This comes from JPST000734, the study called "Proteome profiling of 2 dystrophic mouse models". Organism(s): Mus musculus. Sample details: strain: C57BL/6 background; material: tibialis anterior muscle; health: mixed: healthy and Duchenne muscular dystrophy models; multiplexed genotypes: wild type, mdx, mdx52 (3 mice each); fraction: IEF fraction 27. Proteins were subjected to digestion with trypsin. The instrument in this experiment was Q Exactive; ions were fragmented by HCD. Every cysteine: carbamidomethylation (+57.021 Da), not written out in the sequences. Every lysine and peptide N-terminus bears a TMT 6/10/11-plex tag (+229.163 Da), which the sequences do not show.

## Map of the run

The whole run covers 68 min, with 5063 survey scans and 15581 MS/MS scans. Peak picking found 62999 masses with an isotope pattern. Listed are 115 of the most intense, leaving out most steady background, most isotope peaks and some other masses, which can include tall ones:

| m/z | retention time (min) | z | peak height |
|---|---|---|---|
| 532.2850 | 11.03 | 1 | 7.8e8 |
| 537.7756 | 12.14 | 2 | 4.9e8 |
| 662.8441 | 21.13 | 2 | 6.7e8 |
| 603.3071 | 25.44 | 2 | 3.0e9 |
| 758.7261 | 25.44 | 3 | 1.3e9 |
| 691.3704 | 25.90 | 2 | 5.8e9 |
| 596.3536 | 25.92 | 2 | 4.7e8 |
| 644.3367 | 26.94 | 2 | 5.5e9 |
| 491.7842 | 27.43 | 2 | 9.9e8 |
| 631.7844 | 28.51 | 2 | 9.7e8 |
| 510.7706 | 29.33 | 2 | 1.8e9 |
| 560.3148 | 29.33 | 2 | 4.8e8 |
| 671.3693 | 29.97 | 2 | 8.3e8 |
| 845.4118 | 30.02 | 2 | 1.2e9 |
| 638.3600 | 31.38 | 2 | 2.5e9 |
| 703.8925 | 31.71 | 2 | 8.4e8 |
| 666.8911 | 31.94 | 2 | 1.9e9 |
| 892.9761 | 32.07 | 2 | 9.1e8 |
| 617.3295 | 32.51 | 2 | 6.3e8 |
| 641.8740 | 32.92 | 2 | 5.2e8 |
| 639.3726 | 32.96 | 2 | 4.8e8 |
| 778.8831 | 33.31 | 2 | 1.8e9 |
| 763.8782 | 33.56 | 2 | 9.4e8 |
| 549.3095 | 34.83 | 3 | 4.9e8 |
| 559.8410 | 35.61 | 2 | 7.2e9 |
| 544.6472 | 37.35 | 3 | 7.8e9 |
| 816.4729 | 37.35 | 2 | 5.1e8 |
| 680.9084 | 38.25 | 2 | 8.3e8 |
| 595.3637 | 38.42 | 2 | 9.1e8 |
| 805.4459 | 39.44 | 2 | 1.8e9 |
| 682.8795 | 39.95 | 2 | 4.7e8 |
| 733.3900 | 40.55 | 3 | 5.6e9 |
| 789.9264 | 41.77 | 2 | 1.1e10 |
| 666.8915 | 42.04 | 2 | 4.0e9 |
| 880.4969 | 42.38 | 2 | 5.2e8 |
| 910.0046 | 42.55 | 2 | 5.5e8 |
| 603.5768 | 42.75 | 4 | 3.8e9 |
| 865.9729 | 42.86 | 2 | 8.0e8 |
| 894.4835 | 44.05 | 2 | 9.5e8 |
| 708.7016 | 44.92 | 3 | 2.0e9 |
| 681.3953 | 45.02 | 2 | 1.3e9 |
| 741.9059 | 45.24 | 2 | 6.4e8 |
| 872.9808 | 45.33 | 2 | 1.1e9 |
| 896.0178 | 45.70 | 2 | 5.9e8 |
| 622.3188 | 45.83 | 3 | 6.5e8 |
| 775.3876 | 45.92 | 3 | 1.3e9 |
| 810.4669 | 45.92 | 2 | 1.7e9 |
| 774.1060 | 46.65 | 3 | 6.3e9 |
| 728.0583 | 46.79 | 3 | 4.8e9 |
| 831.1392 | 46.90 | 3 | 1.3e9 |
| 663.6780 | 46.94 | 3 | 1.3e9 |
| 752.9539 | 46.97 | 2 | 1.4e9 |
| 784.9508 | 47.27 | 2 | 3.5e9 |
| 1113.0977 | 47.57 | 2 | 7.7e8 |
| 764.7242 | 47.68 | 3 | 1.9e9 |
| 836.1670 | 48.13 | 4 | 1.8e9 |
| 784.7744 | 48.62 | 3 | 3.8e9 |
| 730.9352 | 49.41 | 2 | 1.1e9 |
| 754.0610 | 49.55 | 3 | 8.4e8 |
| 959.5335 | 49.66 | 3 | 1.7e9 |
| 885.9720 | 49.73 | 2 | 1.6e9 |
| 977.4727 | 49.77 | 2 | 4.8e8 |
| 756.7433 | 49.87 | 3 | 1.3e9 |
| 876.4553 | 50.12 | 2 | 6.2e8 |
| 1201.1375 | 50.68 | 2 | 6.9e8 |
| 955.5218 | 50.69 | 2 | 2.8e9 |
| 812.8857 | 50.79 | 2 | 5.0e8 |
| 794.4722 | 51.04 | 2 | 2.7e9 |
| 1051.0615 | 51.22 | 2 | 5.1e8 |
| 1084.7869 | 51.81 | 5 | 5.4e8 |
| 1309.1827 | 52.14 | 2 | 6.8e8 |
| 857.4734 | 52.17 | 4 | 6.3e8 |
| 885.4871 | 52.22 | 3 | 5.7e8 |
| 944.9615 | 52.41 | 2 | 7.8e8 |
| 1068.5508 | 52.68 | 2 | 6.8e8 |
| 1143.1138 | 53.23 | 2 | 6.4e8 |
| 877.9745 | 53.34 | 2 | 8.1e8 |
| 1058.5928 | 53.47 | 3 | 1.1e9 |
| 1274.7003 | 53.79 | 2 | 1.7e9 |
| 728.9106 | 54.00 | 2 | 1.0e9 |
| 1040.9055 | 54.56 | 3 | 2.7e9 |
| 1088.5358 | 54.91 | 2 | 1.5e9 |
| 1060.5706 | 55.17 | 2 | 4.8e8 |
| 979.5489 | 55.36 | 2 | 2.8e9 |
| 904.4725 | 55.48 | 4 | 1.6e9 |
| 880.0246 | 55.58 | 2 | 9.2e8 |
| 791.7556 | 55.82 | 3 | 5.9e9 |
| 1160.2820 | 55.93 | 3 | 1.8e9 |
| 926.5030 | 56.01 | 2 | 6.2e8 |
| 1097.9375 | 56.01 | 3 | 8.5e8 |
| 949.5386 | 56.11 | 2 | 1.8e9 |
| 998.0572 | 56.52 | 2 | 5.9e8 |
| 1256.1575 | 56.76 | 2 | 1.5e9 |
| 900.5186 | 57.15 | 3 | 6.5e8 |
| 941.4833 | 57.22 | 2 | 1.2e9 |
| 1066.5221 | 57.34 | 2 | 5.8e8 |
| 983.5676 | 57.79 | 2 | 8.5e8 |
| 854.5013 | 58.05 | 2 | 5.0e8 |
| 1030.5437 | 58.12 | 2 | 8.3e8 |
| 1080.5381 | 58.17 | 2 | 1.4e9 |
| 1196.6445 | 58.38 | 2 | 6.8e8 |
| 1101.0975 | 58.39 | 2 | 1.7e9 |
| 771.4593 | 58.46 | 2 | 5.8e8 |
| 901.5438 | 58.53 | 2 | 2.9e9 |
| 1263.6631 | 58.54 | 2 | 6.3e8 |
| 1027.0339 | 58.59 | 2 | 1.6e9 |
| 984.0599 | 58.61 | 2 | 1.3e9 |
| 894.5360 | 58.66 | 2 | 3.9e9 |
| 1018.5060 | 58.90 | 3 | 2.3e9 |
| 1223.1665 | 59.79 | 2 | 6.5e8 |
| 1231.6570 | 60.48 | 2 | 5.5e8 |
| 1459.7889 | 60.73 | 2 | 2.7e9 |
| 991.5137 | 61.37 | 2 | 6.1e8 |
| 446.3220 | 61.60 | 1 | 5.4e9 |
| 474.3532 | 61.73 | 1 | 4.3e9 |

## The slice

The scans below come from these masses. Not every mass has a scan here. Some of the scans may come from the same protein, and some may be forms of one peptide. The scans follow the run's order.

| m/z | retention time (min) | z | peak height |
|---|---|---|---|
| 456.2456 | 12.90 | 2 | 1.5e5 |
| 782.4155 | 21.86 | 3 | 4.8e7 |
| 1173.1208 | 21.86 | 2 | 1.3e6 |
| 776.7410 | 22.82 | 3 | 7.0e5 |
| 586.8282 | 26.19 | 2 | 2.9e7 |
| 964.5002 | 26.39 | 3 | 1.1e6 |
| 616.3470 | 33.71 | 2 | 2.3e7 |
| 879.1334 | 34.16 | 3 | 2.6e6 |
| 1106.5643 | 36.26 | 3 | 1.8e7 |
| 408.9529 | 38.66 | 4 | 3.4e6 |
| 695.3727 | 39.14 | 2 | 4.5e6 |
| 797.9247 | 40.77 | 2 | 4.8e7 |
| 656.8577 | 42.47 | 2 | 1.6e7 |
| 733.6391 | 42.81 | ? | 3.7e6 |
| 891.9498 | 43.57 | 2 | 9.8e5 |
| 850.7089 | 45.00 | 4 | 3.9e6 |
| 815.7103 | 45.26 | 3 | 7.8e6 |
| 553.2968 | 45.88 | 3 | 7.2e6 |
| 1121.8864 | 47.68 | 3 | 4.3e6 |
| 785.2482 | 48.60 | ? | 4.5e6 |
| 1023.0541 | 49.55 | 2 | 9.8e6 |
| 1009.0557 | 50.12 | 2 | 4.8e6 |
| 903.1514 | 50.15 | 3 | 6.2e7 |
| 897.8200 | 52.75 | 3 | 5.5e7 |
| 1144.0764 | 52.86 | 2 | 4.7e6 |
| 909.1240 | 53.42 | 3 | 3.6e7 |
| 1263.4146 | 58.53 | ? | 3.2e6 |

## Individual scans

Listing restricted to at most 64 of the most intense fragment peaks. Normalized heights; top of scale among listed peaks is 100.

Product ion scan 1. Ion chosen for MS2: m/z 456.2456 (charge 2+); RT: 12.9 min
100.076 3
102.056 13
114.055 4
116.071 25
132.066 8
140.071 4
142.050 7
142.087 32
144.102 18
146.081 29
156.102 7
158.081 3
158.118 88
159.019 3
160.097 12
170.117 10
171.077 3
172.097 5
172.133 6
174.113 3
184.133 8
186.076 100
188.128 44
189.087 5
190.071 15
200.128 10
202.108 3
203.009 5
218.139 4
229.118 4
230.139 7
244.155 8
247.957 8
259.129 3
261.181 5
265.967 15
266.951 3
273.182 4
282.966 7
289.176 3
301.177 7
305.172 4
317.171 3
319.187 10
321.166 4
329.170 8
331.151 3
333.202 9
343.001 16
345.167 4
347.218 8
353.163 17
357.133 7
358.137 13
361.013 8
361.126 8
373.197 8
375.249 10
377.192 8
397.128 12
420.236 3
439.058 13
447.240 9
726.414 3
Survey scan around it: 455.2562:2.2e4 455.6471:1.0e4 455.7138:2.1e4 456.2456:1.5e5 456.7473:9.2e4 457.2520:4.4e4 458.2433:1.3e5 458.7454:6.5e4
Candidate peptides: no peptide assigned

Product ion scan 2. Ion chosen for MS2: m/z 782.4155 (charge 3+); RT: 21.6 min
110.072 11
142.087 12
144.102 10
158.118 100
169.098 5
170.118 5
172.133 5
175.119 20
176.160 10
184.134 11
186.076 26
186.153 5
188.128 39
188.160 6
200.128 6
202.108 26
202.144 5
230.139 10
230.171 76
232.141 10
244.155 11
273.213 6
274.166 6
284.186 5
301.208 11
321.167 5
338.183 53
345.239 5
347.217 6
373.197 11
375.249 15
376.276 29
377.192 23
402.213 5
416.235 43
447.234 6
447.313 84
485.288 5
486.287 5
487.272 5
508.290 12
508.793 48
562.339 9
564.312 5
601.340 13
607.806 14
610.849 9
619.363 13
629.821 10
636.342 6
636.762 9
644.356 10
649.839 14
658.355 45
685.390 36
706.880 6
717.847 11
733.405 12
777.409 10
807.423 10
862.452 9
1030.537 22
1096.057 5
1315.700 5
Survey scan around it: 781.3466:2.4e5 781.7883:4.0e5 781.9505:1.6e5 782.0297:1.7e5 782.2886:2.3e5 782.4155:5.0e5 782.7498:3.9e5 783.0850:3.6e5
Candidate peptides: {"ADAGKDANNPAENGDAK": 0.99}
Peaks accounted for: 230.171 [intact tag], 273.213 [a1], 301.208 [b1], 376.276 [y1], 416.235 [b2], 447.313 [y2], 487.272 [b3], 508.793 [b6 2+], 562.339 [y3], 619.363 [y4], 629.821 [y10 2+], 649.839 [b9-NH3 2+], 658.355 [b9 2+], 706.880 [b10 2+], 733.405 [y5], 862.452 [y6], 1030.537 [y8], 1315.700 [b9]

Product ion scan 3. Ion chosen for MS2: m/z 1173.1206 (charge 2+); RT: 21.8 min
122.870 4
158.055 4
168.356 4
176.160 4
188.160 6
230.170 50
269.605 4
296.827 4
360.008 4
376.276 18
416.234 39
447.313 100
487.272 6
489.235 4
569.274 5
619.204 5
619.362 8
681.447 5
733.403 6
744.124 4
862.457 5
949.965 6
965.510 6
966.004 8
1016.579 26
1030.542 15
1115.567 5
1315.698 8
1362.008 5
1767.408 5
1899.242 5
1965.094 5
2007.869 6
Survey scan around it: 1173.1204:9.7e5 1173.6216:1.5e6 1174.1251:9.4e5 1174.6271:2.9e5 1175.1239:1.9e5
The same neutral mass as scan 2, at another charge and at about the same time. Shared peaks include scan 2's b3, b9, y1, y2, y4, y5, y6 and y8.
Candidate peptides: {"ADAGKDANNPAENGDAK": 0.99}
Peaks accounted for: 230.170 [intact tag], 376.276 [y1], 416.234 [b2], 447.313 [y2], 487.272 [b3], 619.362 [y4], 733.403 [y5], 862.457 [y6], 949.965 [b15 2+], 965.510 [y15 2+], 966.004 [y15 2+ isotope], 1016.579 [b6], 1030.542 [y8], 1315.698 [b9]

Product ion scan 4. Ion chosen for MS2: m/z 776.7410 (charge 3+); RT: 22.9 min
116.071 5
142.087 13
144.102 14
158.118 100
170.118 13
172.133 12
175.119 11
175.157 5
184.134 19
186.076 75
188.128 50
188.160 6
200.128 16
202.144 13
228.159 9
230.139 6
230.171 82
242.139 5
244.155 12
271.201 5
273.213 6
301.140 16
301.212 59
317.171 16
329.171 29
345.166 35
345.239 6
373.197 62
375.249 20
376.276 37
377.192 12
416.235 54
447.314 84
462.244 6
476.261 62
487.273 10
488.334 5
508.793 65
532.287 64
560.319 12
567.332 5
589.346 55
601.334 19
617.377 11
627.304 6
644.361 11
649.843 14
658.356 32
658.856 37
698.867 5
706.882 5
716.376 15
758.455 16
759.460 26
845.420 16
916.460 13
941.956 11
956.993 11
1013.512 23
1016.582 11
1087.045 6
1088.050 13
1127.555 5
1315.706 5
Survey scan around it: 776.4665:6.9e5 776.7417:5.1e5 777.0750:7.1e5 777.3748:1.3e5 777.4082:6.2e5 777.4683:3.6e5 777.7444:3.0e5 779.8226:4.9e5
Compared with scan 2, the neutral mass is about 17.02 Da lighter. Shared peaks include that scan's b2, b3, b6 2+, b9, b9 2+, b10 2+, y1 and y2. Moved by the same mass: that scan's y5 to 716.376, y6 to 845.420, y8 to 1013.512.
Candidate peptides: {"ADAGKDANNPAEN[Ammonia-loss]GDAK": 0.70}
Peaks accounted for: 230.171 [intact tag], 273.213 [a1], 376.276 [y1], 416.235 [b2], 447.314 [y2], 487.273 [b3], 508.793 [b6 2+], 601.334 [b8 2+], 649.843 [b9-NH3 2+], 658.356 [b9 2+], 658.856 [b9 2+ isotope], 706.882 [b10 2+], 716.376 [y5], 845.420 [y6], 916.460 [y7], 956.993 [y15 2+], 1013.512 [y8], 1016.582 [b6], 1127.555 [y9], 1315.706 [b9]

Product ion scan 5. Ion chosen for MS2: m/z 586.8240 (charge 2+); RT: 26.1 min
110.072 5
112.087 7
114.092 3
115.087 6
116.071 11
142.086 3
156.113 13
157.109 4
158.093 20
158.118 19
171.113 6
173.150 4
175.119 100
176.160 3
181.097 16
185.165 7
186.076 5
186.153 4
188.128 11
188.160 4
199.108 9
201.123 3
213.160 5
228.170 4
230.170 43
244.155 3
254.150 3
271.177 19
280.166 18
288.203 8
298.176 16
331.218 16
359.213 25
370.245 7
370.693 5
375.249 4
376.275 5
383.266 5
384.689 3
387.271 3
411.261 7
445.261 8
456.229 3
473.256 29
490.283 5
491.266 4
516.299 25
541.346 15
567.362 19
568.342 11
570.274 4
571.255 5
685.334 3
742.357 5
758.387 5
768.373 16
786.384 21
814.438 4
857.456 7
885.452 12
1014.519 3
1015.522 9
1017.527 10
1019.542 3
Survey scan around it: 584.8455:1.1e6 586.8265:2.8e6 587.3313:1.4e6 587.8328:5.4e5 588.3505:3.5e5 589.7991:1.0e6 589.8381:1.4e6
Candidate peptides: {"ENDPTVLR": 0.90}
Peaks accounted for: 112.087 [imm R-NH3], 157.109 [y1-H2O], 158.093 [y1-NH3], 171.113 [int(PT-CO)], 175.119 [y1], 181.097 [int(PT-H2O)], 185.165 [int(VL-CO)], 199.108 [int(PT)], 201.123 [int(TV)], 213.160 [int(VL)], 230.170 [intact tag], 271.177 [y2-NH3], 280.166 [int(PTV-H2O)], 288.203 [y2], 298.176 [int(PTV)], 331.218 [a1], 359.213 [b1], 370.245 [y3-NH3], 387.271 [y3], 411.261 [int(PTVL)], 445.261 [a2], 456.229 [b2-NH3], 473.256 [b2], 567.362 [y5-H2O], 568.342 [y5-NH3], 570.274 [b3-H2O], 571.255 [b3-NH3], 685.334 [b4], 758.387 [a5], 768.373 [b5-H2O], 786.384 [b5], 814.438 [y7], 857.456 [a6], 885.452 [b6]

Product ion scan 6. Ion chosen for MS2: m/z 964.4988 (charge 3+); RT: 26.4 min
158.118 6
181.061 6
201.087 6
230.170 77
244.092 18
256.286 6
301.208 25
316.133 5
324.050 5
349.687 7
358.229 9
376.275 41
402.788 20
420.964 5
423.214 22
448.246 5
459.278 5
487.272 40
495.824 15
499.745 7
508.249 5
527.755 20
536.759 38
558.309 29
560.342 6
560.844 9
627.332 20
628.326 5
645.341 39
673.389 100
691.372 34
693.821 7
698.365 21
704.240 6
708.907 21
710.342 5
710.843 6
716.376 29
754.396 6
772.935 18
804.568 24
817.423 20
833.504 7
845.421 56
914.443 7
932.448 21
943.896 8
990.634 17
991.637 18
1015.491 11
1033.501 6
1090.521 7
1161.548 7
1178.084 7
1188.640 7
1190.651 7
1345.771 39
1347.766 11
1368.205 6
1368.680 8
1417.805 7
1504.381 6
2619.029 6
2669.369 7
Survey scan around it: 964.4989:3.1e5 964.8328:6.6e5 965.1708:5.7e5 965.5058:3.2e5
Candidate peptides: {"AGEASAESTGAADGAAPEEGEAKK": 0.99}
Peaks accounted for: 201.087 [int(EA)], 230.170 [intact tag], 244.092 [int(ADG)], 301.208 [b1], 358.229 [b2], 376.275 [y1], 402.788 [y3 2+], 459.278 [a3], 487.272 [b3], 495.824 [y5 2+], 558.309 [b4], 560.342 [y6 2+], 627.332 [b5-H2O], 645.341 [b5], 673.389 [y8 2+], 698.365 [b6-H2O], 708.907 [y9 2+], 716.376 [b6], 772.935 [y11 2+], 804.568 [y3], 817.423 [a7], 845.421 [b7], 914.443 [b8-H2O], 932.448 [b8], 990.634 [y5], 991.637 [y5 isotope], 1015.491 [b9-H2O], 1033.501 [b9], 1090.521 [b10], 1161.548 [b11], 1345.771 [y8]

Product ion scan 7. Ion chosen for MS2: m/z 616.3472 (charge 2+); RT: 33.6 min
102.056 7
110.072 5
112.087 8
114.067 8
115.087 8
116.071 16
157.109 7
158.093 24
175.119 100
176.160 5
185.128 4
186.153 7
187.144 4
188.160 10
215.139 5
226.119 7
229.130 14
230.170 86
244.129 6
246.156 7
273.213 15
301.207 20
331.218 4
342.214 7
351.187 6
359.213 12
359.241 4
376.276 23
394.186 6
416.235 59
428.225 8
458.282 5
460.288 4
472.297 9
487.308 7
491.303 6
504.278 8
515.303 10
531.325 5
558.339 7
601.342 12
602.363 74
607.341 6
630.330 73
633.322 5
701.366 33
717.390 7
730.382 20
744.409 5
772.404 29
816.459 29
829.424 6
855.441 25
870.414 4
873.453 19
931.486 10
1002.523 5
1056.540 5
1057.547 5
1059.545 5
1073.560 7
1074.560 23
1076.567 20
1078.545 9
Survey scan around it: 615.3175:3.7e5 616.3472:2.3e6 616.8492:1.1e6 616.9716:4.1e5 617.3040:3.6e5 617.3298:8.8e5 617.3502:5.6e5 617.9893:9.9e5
Candidate peptides: {"ADVDAATLAR": 0.99}
Peaks accounted for: 112.087 [imm R-NH3], 157.109 [y1-H2O], 158.093 [y1-NH3], 175.119 [y1], 185.128 [int(LA)], 187.144 [int(TL-CO)], 215.139 [int(TL)], 226.119 [int(AAT-H2O)], 229.130 [y2-NH3], 230.170 [intact tag], 244.129 [int(AAT)], 246.156 [y2], 273.213 [a1], 301.207 [b1], 342.214 [y3-NH3], 359.241 [y3], 416.235 [b2], 460.288 [y4], 487.308 [a3], 515.303 [b3], 531.325 [y5], 602.363 [y6], 607.341 [p-H2O 2+], 630.330 [b4], 701.366 [b5], 717.390 [y7], 744.409 [a6], 772.404 [b6], 816.459 [y8], 855.441 [b7-H2O], 873.453 [b7], 931.486 [y9]

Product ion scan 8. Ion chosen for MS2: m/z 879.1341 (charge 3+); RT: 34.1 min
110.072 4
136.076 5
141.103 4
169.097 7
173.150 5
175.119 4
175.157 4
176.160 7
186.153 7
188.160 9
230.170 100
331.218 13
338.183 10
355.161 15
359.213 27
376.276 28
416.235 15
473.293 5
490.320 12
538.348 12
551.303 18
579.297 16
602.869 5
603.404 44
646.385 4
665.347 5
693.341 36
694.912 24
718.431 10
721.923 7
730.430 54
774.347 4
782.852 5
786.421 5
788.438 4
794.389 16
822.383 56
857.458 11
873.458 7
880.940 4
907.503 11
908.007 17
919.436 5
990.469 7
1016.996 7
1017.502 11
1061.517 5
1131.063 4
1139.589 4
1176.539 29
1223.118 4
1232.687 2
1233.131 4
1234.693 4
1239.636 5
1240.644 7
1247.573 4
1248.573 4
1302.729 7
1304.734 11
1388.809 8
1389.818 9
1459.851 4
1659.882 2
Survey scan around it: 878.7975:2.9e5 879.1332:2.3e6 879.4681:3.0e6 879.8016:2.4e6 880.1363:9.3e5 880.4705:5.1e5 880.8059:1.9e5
Candidate peptides: {"EGYNEPAADAPSEKDLNK": 0.99}
Peaks accounted for: 136.076 [imm Y], 141.103 [int(PA-CO)], 169.097 [int(PA)], 230.170 [intact tag], 331.218 [a1], 355.161 [int(PAAD)], 359.213 [b1], 376.276 [y1], 416.235 [b2], 473.293 [y2-NH3], 490.320 [y2], 538.348 [y5 2+], 551.303 [a3], 579.297 [b3], 602.869 [y6 2+], 603.404 [y3], 646.385 [y7 2+], 665.347 [a4], 693.341 [b4], 694.912 [y8 2+], 718.431 [y4], 721.923 [y9-NH3 2+], 730.430 [y9 2+], 786.421 [int(PSEKD)], 794.389 [a5], 822.383 [b5], 873.458 [p-NH3 3+], 907.503 [y13 2+], 908.007 [y13 2+ isotope], 919.436 [b6], 990.469 [b7], 1016.996 [b15 2+], 1017.502 [b15 2+ isotope], 1061.517 [b8], 1176.539 [b9], 1247.573 [b10], 1248.573 [b10 isotope], 1388.809 [y8], 1389.818 [y8 isotope], 1459.851 [y9]

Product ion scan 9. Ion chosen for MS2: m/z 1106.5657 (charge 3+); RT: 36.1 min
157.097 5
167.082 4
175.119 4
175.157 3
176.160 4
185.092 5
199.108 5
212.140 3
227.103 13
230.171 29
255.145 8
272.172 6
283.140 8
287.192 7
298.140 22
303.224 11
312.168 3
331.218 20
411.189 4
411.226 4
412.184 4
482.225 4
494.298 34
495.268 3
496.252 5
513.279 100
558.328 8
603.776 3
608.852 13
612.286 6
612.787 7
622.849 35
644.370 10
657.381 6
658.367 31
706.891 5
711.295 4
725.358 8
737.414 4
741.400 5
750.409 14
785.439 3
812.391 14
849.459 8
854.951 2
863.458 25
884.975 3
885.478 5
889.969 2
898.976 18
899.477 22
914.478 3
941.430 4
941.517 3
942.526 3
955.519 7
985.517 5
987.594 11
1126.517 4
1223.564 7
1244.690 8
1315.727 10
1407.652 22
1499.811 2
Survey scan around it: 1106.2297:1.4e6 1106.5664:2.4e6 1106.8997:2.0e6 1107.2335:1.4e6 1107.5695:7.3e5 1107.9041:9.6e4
Candidate peptides: {"TPSKDQEAPSPEALPSPGQESPDGPSPR picked at isotope +1": 0.99}
Peaks accounted for: 157.097 [int(PS-CO)], 167.082 [int(PS-H2O)], 175.119 [y1], 185.092 [int(PS)], 199.108 [int(PE-CO)], 227.103 [int(PE)], 230.171 [intact tag], 255.145 [y2-NH3], 272.172 [y2], 283.140 [int(PGQ)], 298.140 [int(EAP)], 303.224 [a1], 331.218 [b1], 411.189 [int(PSPE)], 411.226 [int(PEAL)], 412.184 [int(PGQE)], 482.225 [int(PSPEA)], 494.298 [b5 2+], 495.268 [y5-H2O], 496.252 [y5-NH3], 513.279 [y5], 558.328 [b6 2+], 603.776 [y12-NH3 2+], 612.286 [y12 2+], 612.787 [y12 2+ isotope], 622.849 [b7 2+], 657.381 [int(PSKD)], 658.367 [b8 2+], 706.891 [b9 2+], 725.358 [y7], 741.400 [b10-H2O 2+], 750.409 [b10 2+], 785.439 [int(PSKDQ)], 812.391 [y8], 854.951 [b12-NH3 2+], 863.458 [b12 2+], 889.969 [b13-H2O 2+], 898.976 [b13 2+], 899.477 [b13 2+ isotope], 914.478 [int(PSKDQE)], 941.430 [y9], 955.519 [b14 2+], 987.594 [b5], 1126.517 [y11], 1223.564 [y12], 1244.690 [b7], 1315.727 [b8], 1407.652 [y14], 1499.811 [b10]

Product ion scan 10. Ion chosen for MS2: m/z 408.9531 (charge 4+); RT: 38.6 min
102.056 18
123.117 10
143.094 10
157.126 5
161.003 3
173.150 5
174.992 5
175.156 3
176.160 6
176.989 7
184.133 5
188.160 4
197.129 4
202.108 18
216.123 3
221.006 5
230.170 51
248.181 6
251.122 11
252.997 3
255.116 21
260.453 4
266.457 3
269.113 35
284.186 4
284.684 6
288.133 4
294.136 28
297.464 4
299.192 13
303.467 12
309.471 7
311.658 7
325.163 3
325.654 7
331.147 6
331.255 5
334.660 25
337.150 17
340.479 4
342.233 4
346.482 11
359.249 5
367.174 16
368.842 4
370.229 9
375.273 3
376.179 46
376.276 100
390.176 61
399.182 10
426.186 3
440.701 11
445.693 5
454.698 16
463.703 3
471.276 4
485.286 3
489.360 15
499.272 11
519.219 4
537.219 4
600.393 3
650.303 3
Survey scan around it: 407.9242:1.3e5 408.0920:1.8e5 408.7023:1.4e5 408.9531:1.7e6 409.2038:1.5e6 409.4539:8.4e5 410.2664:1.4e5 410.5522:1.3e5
Candidate peptides: unknown

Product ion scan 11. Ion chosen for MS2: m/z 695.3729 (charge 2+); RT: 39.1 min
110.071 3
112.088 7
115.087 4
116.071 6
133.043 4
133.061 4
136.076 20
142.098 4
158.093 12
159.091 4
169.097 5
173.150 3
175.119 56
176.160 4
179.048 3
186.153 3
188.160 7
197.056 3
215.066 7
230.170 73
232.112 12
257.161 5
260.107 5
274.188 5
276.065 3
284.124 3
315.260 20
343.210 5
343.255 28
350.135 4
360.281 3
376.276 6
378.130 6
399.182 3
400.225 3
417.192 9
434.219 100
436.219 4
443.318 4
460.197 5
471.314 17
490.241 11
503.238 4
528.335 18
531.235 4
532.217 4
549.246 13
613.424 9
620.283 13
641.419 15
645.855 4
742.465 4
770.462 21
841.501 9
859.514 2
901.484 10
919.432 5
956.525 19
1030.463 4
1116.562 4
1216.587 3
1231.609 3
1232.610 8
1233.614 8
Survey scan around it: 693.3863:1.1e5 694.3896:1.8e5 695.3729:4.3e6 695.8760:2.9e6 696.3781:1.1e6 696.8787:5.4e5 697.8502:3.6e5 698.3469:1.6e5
Candidate peptides: {"LQGLEAN[Deamidated]CVR": 0.99}
Peaks accounted for: 112.088 [imm R-NH3], 133.043 [imm C(cam)], 158.093 [y1-NH3], 175.119 [y1], 230.170 [intact tag], 232.112 [int(CV-CO)], 257.161 [y2-NH3], 260.107 [int(CV)], 274.188 [y2], 276.065 [int(N[Deamidated]C)], 315.260 [a1], 343.255 [b1], 417.192 [y3-NH3], 434.219 [y3], 443.318 [a2], 471.314 [b2], 528.335 [b3], 531.235 [y4-H2O], 532.217 [y4-NH3], 549.246 [y4], 613.424 [a4], 620.283 [y5], 641.419 [b4], 742.465 [a5], 770.462 [b5], 841.501 [b6], 919.432 [y8], 956.525 [b7], 1030.463 [y9-NH3], 1116.562 [b8]

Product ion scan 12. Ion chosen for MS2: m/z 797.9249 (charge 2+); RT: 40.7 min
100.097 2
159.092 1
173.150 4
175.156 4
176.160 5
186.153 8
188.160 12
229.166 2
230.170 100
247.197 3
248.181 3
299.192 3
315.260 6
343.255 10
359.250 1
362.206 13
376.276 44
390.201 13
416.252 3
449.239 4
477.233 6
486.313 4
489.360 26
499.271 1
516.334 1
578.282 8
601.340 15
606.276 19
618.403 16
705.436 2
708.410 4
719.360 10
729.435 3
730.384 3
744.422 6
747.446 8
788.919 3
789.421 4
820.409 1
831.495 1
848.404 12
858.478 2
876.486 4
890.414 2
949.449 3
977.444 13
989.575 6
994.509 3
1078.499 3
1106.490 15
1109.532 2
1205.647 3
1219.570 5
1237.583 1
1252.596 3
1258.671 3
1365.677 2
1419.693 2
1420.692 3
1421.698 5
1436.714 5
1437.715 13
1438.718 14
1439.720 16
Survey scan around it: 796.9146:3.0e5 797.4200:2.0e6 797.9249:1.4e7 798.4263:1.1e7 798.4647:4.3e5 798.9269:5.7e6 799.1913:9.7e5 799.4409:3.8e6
Candidate peptides: {"CSELEEELK": 0.99}
Peaks accounted for: 230.170 [intact tag], 359.250 [y1-NH3], 362.206 [a1], 376.276 [y1], 390.201 [b1], 449.239 [a2], 477.233 [b2], 489.360 [y2], 578.282 [a3], 606.276 [b3], 618.403 [y3], 719.360 [b4], 729.435 [y4-H2O], 747.446 [y4], 788.919 [p-H2O 2+], 789.421 [p-H2O 2+ isotope], 820.409 [a5], 848.404 [b5], 858.478 [y5-H2O], 876.486 [y5], 949.449 [a6], 977.444 [b6], 989.575 [y6], 1078.499 [a7], 1106.490 [b7], 1205.647 [y8], 1219.570 [b8]

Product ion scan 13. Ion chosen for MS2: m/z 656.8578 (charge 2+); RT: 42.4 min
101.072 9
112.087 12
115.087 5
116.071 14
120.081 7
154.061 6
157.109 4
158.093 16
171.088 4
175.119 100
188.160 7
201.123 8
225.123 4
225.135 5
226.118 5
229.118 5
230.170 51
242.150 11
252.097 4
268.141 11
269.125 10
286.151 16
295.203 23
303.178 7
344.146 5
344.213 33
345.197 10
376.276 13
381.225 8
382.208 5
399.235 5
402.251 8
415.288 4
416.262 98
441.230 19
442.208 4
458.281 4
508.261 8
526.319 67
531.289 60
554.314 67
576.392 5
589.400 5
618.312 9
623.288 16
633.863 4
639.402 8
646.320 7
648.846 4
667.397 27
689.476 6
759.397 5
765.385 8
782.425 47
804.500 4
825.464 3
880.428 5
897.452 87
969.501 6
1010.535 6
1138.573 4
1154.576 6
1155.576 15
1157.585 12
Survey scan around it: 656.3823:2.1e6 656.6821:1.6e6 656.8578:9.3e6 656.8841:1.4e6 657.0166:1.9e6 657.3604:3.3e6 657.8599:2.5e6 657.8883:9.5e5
Candidate peptides: {"D[Dehydrated]NLIDDLQR": 0.80}
Peaks accounted for: 101.072 [imm Q], 112.087 [imm R-NH3], 157.109 [y1-H2O], 158.093 [y1-NH3], 175.119 [y1], 201.123 [int(ID-CO)], 229.118 [int(ID)], 230.170 [intact tag], 242.150 [int(LQ)], 286.151 [y2-NH3], 303.178 [y2], 344.146 [int(IDD)], 399.235 [y3-NH3], 416.262 [y3], 441.230 [b2], 526.319 [a3], 531.289 [y4], 554.314 [b3], 639.402 [a4], 646.320 [y5], 667.397 [b4], 759.397 [y6], 782.425 [b5], 880.428 [b6-NH3], 897.452 [b6], 969.501 [y8-NH3], 1010.535 [b7]

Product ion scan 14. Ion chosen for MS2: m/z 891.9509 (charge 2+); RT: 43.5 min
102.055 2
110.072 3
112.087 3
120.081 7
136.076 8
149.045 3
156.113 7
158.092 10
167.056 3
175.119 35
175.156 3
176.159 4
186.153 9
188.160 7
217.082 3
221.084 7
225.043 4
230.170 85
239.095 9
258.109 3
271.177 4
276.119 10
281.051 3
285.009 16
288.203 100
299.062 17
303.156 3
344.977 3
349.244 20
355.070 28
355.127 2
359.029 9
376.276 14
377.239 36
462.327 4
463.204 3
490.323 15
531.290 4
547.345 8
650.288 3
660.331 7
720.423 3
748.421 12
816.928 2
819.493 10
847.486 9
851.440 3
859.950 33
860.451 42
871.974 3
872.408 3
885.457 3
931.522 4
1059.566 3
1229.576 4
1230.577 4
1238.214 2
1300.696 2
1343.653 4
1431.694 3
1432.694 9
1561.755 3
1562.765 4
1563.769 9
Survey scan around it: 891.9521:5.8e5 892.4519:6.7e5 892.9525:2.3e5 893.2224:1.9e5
Candidate peptides: {"FLGSNVM[Oxidation]EEQDLR": 0.99}
Peaks accounted for: 102.055 [imm E], 112.087 [imm R-NH3], 120.081 [imm F], 158.092 [y1-NH3], 175.119 [y1], 230.170 [intact tag], 271.177 [y2-NH3], 288.203 [y2], 349.244 [a1], 377.239 [b1], 462.327 [a2], 490.323 [b2], 531.290 [y4], 547.345 [b3], 660.331 [y5], 720.423 [a5], 748.421 [b5], 819.493 [a6], 847.486 [b6], 859.950 [p-CH4SO 2+], 860.451 [p-CH4SO 2+ isotope], 872.408 [y7-CH4SO], 1059.566 [b8-CH4SO], 1229.576 [y11-CH4SO], 1230.577 [y11-CH4SO isotope], 1431.694 [b11-CH4SO]

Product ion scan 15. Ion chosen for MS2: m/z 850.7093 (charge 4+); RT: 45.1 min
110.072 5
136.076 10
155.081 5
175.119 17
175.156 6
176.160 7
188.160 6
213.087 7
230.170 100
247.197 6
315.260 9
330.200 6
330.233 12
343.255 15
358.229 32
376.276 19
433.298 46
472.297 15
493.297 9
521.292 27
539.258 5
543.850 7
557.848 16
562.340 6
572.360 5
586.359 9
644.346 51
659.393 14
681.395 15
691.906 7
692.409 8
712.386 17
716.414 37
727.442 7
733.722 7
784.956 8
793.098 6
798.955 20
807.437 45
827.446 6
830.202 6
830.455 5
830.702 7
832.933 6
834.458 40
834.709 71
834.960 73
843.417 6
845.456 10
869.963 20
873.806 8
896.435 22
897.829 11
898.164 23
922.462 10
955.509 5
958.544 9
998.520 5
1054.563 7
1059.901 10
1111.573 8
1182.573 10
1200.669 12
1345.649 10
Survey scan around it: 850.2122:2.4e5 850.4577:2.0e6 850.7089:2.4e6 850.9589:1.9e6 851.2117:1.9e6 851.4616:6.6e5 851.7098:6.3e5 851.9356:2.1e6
Candidate peptides: {"LEGDLKGPNVDM[Oxidation]SRPDIEIEGPEGK picked at isotope +1": 0.90, "LEGDLKGPNVDMSRP[Oxidation]DIEIEGPEGK picked at isotope +1": 0.10}
Too few site-determining ions to place the modification firmly.
Peaks accounted for (best match): 230.170 [intact tag], 315.260 [a1], 330.200 [y4 2+], 343.255 [b1], 376.276 [y1], 433.298 [y2], 472.297 [b2], 557.848 [b6 2+], 562.340 [y3], 586.359 [b7 2+], 644.346 [b4], 659.393 [y4], 691.906 [b9 2+], 692.409 [b9 2+ isotope], 716.414 [y5], 733.722 [b16 3+], 798.955 [b11 2+], 827.446 [y6-H2O], 834.458 [p-CH4SO 4+], 834.709 [p-CH4SO 4+ isotope], 834.960 [p-CH4SO 4+ 2nd isotope], 845.456 [y6], 958.544 [y7], 1200.669 [y9]

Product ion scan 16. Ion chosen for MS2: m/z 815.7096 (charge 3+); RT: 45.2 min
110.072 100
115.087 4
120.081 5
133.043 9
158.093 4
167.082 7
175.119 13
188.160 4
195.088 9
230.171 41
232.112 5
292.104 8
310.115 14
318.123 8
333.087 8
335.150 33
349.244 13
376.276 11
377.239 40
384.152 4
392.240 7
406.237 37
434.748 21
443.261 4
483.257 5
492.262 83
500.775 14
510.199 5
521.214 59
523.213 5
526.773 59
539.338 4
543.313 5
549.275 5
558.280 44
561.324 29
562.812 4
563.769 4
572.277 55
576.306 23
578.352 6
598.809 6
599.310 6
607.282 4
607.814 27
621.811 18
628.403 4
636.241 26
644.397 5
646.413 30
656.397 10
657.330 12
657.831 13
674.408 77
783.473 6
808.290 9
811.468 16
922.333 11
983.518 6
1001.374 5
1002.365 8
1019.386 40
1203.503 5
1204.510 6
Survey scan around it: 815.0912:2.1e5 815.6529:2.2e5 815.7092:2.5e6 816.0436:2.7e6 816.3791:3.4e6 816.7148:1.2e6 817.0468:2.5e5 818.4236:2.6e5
Candidate peptides: {"FPSLHGDCVALPNGDDGECR": 0.99}
Peaks accounted for: 110.072 [imm H], 120.081 [imm F], 133.043 [imm C(cam)], 158.093 [y1-NH3], 175.119 [y1], 195.088 [int(HG)], 230.171 [intact tag], 310.115 [y5-NH3 2+], 318.123 [y2-NH3], 333.087 [int(GDC)], 335.150 [y2], 349.244 [a1], 377.239 [b1], 384.152 [int(PNGD)], 406.237 [b5 2+], 434.748 [b6 2+], 483.257 [b7-H2O 2+], 492.262 [b7 2+], 510.199 [y9 2+], 521.214 [y4], 543.313 [b3-H2O], 561.324 [b3], 572.277 [b8 2+], 607.282 [int(PSLHGD)], 621.811 [b9 2+], 636.241 [y5], 646.413 [a4], 656.397 [b4-H2O], 657.330 [b10 2+], 657.831 [b10 2+ isotope], 674.408 [b4], 783.473 [a5], 808.290 [y7], 811.468 [b5], 922.333 [y8], 983.518 [b7], 1001.374 [y9-H2O], 1002.365 [y9-NH3], 1019.386 [y9], 1203.503 [y11], 1204.510 [y11 isotope]

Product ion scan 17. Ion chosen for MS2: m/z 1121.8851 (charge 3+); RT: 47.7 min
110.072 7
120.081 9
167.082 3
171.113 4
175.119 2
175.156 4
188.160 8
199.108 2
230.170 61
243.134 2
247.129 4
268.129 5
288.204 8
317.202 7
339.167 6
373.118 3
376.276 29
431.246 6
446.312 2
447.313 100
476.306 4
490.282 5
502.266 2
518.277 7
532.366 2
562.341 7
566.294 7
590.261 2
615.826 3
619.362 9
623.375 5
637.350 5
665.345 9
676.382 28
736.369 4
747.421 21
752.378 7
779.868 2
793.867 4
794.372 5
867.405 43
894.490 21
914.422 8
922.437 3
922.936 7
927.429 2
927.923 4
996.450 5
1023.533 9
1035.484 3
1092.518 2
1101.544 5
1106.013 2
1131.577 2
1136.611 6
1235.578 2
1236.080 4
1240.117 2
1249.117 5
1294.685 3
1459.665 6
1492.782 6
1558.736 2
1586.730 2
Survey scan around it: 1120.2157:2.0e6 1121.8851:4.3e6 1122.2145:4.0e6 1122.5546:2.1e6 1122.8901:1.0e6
Candidate peptides: {"SNSFSDEREFSAPSTPTGTLEFAGGDAK": 0.99}
Peaks accounted for: 120.081 [imm F], 171.113 [int(TP-CO)], 199.108 [int(TP)], 230.170 [intact tag], 243.134 [int(LE)], 317.202 [b1], 376.276 [y1], 431.246 [b2], 447.313 [y2], 490.282 [a3], 518.277 [b3], 562.341 [y3], 619.362 [y4], 637.350 [a4], 665.345 [b4], 676.382 [y5], 747.421 [y6], 752.378 [b5], 793.867 [b12 2+], 794.372 [b12 2+ isotope], 867.405 [b6], 894.490 [y7], 927.429 [b15-H2O 2+], 927.923 [b15-NH3 2+], 996.450 [b7], 1023.533 [y8], 1035.484 [b17 2+], 1106.013 [b19-NH3 2+], 1136.611 [y9], 1235.578 [b21 2+], 1236.080 [b21 2+ isotope], 1240.117 [y22-H2O 2+], 1249.117 [y22 2+], 1294.685 [y11], 1492.782 [y13], 1558.736 [a12], 1586.730 [b12]

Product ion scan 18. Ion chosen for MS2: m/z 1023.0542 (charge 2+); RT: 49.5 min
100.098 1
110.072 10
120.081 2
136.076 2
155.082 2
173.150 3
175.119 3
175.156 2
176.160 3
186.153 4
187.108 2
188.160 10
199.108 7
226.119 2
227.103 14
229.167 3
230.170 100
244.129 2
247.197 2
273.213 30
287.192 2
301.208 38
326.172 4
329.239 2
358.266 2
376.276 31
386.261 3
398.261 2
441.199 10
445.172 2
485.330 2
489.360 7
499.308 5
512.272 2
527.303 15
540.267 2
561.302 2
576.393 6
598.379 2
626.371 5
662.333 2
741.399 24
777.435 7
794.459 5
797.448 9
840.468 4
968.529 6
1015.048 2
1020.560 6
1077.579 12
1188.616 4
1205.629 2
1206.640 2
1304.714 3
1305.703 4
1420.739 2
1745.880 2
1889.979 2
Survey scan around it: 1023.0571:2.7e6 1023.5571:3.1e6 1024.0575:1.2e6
Candidate peptides: {"APEVDVQGPEW[Dioxidation]SLK": 0.90}
Peaks accounted for: 155.082 [int(GP)], 199.108 [int(PE-CO)], 227.103 [int(PE)], 230.170 [intact tag], 273.213 [a1], 301.208 [b1], 326.172 [int(PEV)], 358.266 [y1-H2O], 376.276 [y1], 398.261 [b2], 441.199 [int(PEVD)], 445.172 [int(PEW[Dioxidation])], 489.360 [y2], 499.308 [a3], 527.303 [b3], 540.267 [int(PEVDV)], 576.393 [y3], 598.379 [a4], 626.371 [b4], 741.399 [b5], 777.435 [y4-NH3], 794.459 [y4], 840.468 [b6], 968.529 [b7], 1020.560 [y6], 1077.579 [y7], 1188.616 [y8-NH3], 1205.629 [y8], 1206.640 [y8 isotope], 1304.714 [y9]

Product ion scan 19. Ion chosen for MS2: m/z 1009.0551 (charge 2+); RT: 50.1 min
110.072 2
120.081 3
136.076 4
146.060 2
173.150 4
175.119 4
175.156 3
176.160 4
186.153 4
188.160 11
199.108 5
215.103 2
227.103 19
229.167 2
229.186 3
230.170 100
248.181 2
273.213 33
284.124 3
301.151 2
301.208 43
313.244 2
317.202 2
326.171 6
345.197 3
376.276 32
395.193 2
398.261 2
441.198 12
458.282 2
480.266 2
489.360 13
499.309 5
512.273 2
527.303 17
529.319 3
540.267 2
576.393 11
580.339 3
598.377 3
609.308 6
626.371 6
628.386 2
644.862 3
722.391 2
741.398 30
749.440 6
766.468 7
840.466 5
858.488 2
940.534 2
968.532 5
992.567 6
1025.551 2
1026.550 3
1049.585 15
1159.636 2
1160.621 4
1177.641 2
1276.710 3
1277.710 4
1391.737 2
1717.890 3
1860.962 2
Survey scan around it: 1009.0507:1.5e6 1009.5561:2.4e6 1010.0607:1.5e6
Compared with scan 18, this peptide measures about 28.00 Da lighter. The peaks in common include that scan's b3, b4, b5, b6, b7, y1, y2 and y3. Moved by the same mass: that scan's y4 to 766.468, y6 to 992.567, y7 to 1049.585, y8 to 1177.641, y9 to 1276.710.
Candidate peptides: {"APEVDVQGPEW[Trp->Kynurenin]SLK": 0.90}
Peaks accounted for: 199.108 [int(PE-CO)], 215.103 [int(VD)], 227.103 [int(PE)], 230.170 [intact tag], 273.213 [a1], 284.124 [int(GPE)], 301.208 [b1], 326.171 [int(PEV)], 376.276 [y1], 398.261 [b2], 441.198 [int(PEVD)], 489.360 [y2], 499.309 [a3], 527.303 [b3], 540.267 [int(PEVDV)], 576.393 [y3], 598.377 [a4], 626.371 [b4], 741.398 [b5], 749.440 [y4-NH3], 766.468 [y4], 840.466 [b6], 940.534 [a7], 968.532 [b7], 992.567 [y6], 1025.551 [b8], 1026.550 [b8 isotope], 1049.585 [y7], 1159.636 [y8-H2O], 1160.621 [y8-NH3], 1177.641 [y8], 1276.710 [y9], 1277.710 [y9 isotope], 1391.737 [y10]

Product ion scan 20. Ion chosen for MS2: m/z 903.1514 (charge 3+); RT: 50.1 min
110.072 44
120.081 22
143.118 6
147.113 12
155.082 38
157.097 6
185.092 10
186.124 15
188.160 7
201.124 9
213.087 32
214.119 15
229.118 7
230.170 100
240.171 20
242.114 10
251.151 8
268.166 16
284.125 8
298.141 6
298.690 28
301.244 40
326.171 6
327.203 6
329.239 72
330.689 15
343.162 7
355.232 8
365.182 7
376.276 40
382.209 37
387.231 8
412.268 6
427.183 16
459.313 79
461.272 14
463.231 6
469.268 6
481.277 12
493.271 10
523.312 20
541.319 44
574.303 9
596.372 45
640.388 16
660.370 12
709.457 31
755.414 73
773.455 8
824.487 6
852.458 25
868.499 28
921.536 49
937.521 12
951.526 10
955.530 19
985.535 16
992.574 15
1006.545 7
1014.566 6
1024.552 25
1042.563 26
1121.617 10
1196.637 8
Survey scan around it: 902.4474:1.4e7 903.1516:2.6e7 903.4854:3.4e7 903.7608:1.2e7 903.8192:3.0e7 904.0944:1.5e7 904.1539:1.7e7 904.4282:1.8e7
Candidate peptides: {"VPDVDISSPGINVEAPDIHM[Oxidation]K": 0.99}
Peaks accounted for: 110.072 [imm H], 155.082 [int(PG)], 157.097 [int(SP-CO)], 185.092 [int(SP)], 186.124 [int(NV-CO)], 201.124 [int(IS)], 213.087 [int(PD)], 214.119 [int(NV)], 229.118 [int(DI)], 230.170 [intact tag], 242.114 [int(SPG)], 251.151 [int(IH)], 268.166 [int(PGI)], 284.125 [int(APD)], 298.141 [int(EAP)], 298.690 [y3-CH4SO 2+], 301.244 [a1], 326.171 [int(PDI)], 327.203 [int(INV)], 329.239 [b1], 330.689 [y3 2+], 343.162 [int(NVE)], 355.232 [y4-CH4SO 2+], 376.276 [y1], 382.209 [int(PGIN)], 387.231 [y4 2+], 427.183 [int(PDVD)], 459.313 [y2-CH4SO], 461.272 [y6-CH4SO 2+], 463.231 [int(PDIH)], 481.277 [int(PGINV)], 493.271 [y6 2+], 523.312 [y2], 541.319 [b3], 596.372 [y3-CH4SO], 640.388 [b4], 660.370 [y3], 709.457 [y4-CH4SO], 755.414 [b5], 773.455 [y4], 824.487 [y5-CH4SO], 868.499 [b6], 921.536 [y6-CH4SO], 937.521 [b7-H2O], 955.530 [b7], 985.535 [y6], 992.574 [y7-CH4SO], 1014.566 [a8], 1024.552 [b8-H2O], 1042.563 [b8], 1121.617 [y8-CH4SO], 1196.637 [b10]

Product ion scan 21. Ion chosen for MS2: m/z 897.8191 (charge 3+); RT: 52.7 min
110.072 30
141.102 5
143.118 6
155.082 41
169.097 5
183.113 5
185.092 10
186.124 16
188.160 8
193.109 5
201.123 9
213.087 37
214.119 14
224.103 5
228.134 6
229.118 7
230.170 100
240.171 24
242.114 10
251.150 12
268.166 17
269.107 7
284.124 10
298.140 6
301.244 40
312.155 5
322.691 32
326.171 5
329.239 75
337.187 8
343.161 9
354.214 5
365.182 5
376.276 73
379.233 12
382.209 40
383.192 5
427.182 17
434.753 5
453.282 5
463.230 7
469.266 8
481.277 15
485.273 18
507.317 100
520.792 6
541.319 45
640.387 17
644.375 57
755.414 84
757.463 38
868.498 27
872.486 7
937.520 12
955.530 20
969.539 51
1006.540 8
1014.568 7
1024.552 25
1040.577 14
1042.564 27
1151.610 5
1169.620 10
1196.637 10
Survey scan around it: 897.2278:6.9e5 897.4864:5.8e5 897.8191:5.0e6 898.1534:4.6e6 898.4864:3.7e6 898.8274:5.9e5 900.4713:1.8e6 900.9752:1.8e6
Compared with scan 20, the neutral mass is about 16.00 Da lighter. Shared peaks include that scan's b3, b4, b5, b6, b7, b8, b10 and y1. Moved by the same mass, divided by the ion's charge: scan 20's y2 to 507.317, y3 to 644.375, y3 2+ to 322.691, y4 to 757.463, y4 2+ to 379.233.
Candidate peptides: {"VPDVDISSPGINVEAPDIHMK": 0.99}
Peaks accounted for: 110.072 [imm H], 141.102 [int(AP-CO)], 155.082 [int(PG)], 169.097 [int(AP)], 183.113 [int(IS-H2O)], 185.092 [int(SP)], 186.124 [int(NV-CO)], 201.123 [int(IS)], 213.087 [int(PD)], 214.119 [int(NV)], 224.103 [int(SPG-H2O)], 228.134 [int(IN)], 229.118 [int(DI)], 230.170 [intact tag], 242.114 [int(SPG)], 251.150 [int(IH)], 268.166 [int(PGI)], 269.107 [int(HM)], 284.124 [int(APD)], 298.140 [int(EAP)], 301.244 [a1], 312.155 [int(PDV)], 322.691 [y3 2+], 326.171 [int(PDI)], 329.239 [b1], 343.161 [int(NVE)], 376.276 [y1], 379.233 [y4 2+], 382.209 [int(PGIN)], 427.182 [int(PDVD)], 463.230 [int(PDIH)], 481.277 [int(PGINV)], 485.273 [y6 2+], 507.317 [y2], 520.792 [y7 2+], 541.319 [b3], 640.387 [b4], 644.375 [y3], 755.414 [b5], 757.463 [y4], 868.498 [b6], 872.486 [y5], 937.520 [b7-H2O], 955.530 [b7], 969.539 [y6], 1014.568 [a8], 1024.552 [b8-H2O], 1040.577 [y7], 1042.564 [b8], 1151.610 [y8-H2O], 1169.620 [y8], 1196.637 [b10]

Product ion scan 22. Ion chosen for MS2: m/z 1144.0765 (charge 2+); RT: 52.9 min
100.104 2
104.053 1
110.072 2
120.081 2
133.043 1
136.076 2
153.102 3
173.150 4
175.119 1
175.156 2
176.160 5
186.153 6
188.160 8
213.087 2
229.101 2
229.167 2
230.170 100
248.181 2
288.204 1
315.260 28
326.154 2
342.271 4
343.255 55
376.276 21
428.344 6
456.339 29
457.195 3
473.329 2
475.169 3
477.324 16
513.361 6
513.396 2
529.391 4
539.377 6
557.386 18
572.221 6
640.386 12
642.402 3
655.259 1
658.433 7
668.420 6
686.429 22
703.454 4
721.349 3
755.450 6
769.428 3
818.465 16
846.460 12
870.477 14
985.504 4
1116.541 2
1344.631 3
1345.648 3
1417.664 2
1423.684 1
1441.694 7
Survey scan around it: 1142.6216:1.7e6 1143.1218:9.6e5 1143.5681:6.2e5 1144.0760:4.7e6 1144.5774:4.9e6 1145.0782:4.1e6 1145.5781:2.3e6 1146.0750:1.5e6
Candidate peptides: {"LLTECPPMMDTEYTK": 0.99}
Peaks accounted for: 104.053 [imm M], 133.043 [imm C(cam)], 136.076 [imm Y], 229.101 [int(PM)], 230.170 [intact tag], 315.260 [a1], 326.154 [int(PPM)], 343.255 [b1], 376.276 [y1], 428.344 [a2], 456.339 [b2], 457.195 [int(PPMM)], 475.169 [int(PMMD)], 477.324 [y2], 529.391 [a3], 539.377 [b3-H2O], 557.386 [b3], 572.221 [int(PPMMD)], 640.386 [y3], 658.433 [a4], 668.420 [b4-H2O], 686.429 [b4], 721.349 [y10 2+], 769.428 [y4], 818.465 [a5], 846.460 [b5], 870.477 [y5], 985.504 [y6], 1116.541 [y7], 1344.631 [y9], 1417.664 [b10], 1423.684 [y10-H2O], 1441.694 [y10]

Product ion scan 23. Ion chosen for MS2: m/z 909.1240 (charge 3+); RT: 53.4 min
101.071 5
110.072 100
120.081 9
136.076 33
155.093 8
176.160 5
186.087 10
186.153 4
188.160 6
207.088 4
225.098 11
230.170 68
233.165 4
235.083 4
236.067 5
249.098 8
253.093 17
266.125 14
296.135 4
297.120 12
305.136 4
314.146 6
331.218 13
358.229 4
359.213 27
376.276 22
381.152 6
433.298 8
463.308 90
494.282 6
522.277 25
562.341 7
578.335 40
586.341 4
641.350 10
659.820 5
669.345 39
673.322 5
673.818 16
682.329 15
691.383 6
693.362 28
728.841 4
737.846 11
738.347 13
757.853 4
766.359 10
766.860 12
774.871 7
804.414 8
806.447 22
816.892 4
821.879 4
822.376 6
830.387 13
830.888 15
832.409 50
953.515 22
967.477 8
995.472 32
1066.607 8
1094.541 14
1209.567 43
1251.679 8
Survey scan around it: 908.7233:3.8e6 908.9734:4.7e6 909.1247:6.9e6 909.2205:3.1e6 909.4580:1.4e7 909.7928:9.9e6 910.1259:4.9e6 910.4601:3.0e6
Candidate peptides: {"EYFYYVDHQGQLFLDDSK": 0.99}
Peaks accounted for: 101.071 [imm Q], 110.072 [imm H], 120.081 [imm F], 136.076 [imm Y], 186.087 [int(QG)], 225.098 [int(DH-CO)], 230.170 [intact tag], 253.093 [int(DH)], 266.125 [int(HQ)], 314.146 [int(QGQ)], 331.218 [a1], 359.213 [b1], 376.276 [y1], 381.152 [int(DHQ)], 463.308 [y2], 494.282 [a2], 522.277 [b2], 578.335 [y3], 641.350 [a3], 669.345 [b3], 673.818 [b8 2+], 693.362 [y4], 728.841 [b9-H2O 2+], 737.846 [b9 2+], 738.347 [b9 2+ isotope], 766.359 [b10 2+], 766.860 [b10 2+ isotope], 804.414 [a4], 806.447 [y5], 821.879 [b11-NH3 2+], 822.376 [b11-NH3 2+ isotope], 830.387 [b11 2+], 830.888 [b11 2+ isotope], 832.409 [b4], 953.515 [y6], 967.477 [a5], 995.472 [b5], 1066.607 [y7], 1094.541 [b6], 1209.567 [b7], 1251.679 [y9]

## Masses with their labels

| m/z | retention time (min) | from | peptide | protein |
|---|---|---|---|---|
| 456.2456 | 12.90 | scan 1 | not assigned | - |
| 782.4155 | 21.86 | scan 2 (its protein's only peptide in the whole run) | ADAGKDANNPAENGDAK | Hmgn2 (rests on one peptide) |
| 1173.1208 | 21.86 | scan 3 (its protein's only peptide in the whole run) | ADAGKDANNPAENGDAK | Hmgn2 (rests on one peptide) |
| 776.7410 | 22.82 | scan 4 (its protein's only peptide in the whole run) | ADAGKDANNPAEN[Ammonia-loss]GDAK (uncertain) | Hmgn2, if the peptide is right (rests on one peptide) |
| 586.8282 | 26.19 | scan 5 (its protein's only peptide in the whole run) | ENDPTVLR | Acacb (rests on one peptide) |
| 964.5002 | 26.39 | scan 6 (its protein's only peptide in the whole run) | AGEASAESTGAADGAAPEEGEAKK | Basp1 (rests on one peptide) |
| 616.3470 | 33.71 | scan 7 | ADVDAATLAR | Des |
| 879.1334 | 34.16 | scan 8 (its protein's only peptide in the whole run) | EGYNEPAADAPSEKDLNK | Ubr3 (rests on one peptide) |
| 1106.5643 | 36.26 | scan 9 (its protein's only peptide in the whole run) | TPSKDQEAPSPEALPSPGQESPDGPSPR picked at isotope +1 | Speg (rests on one peptide) |
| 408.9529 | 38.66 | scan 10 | not assigned | - |
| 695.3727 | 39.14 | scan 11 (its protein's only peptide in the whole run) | LQGLEAN[Deamidated]CVR | Pbxip1 (rests on one peptide) |
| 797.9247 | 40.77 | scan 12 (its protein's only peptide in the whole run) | CSELEEELK | Tpm3 (rests on one peptide) |
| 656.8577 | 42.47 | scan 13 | D[Dehydrated]NLIDDLQR (uncertain) | Des, if the peptide is right |
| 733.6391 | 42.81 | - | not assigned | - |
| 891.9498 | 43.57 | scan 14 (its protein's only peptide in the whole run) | FLGSNVM[Oxidation]EEQDLR | Anks1a (rests on one peptide) |
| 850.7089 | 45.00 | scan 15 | LEGDLKGPNVDM[Oxidation]SRPDIEIEGPEGK picked at isotope +1 (site uncertain) | Ahnak |
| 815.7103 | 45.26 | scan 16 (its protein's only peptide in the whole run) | FPSLHGDCVALPNGDDGECR | Kng1 (rests on one peptide) |
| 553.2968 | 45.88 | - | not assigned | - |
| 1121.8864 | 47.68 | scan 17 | SNSFSDEREFSAPSTPTGTLEFAGGDAK | Ahnak |
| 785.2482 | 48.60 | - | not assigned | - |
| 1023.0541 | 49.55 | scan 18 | APEVDVQGPEW[Dioxidation]SLK | Ahnak |
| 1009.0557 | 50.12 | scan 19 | APEVDVQGPEW[Trp->Kynurenin]SLK | Ahnak |
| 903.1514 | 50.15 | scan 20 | VPDVDISSPGINVEAPDIHM[Oxidation]K | Ahnak |
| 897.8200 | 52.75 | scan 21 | VPDVDISSPGINVEAPDIHMK | Ahnak |
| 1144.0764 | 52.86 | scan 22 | LLTECPPMMDTEYTK | Cse1l |
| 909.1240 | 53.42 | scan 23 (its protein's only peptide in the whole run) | EYFYYVDHQGQLFLDDSK | UPF0598 protein C8orf82 homolog (Q8VE95) (rests on one peptide) |
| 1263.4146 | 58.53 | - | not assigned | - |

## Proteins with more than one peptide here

- Scans 15, 17, 18, 19, 20 and 21: 4 peptides of AHNAK nucleoprotein (Ahnak, E9Q616). These scans cover residues 1111-1124, 2395-2419, 4899-4919 and 5553-5580 of its 5656 residues.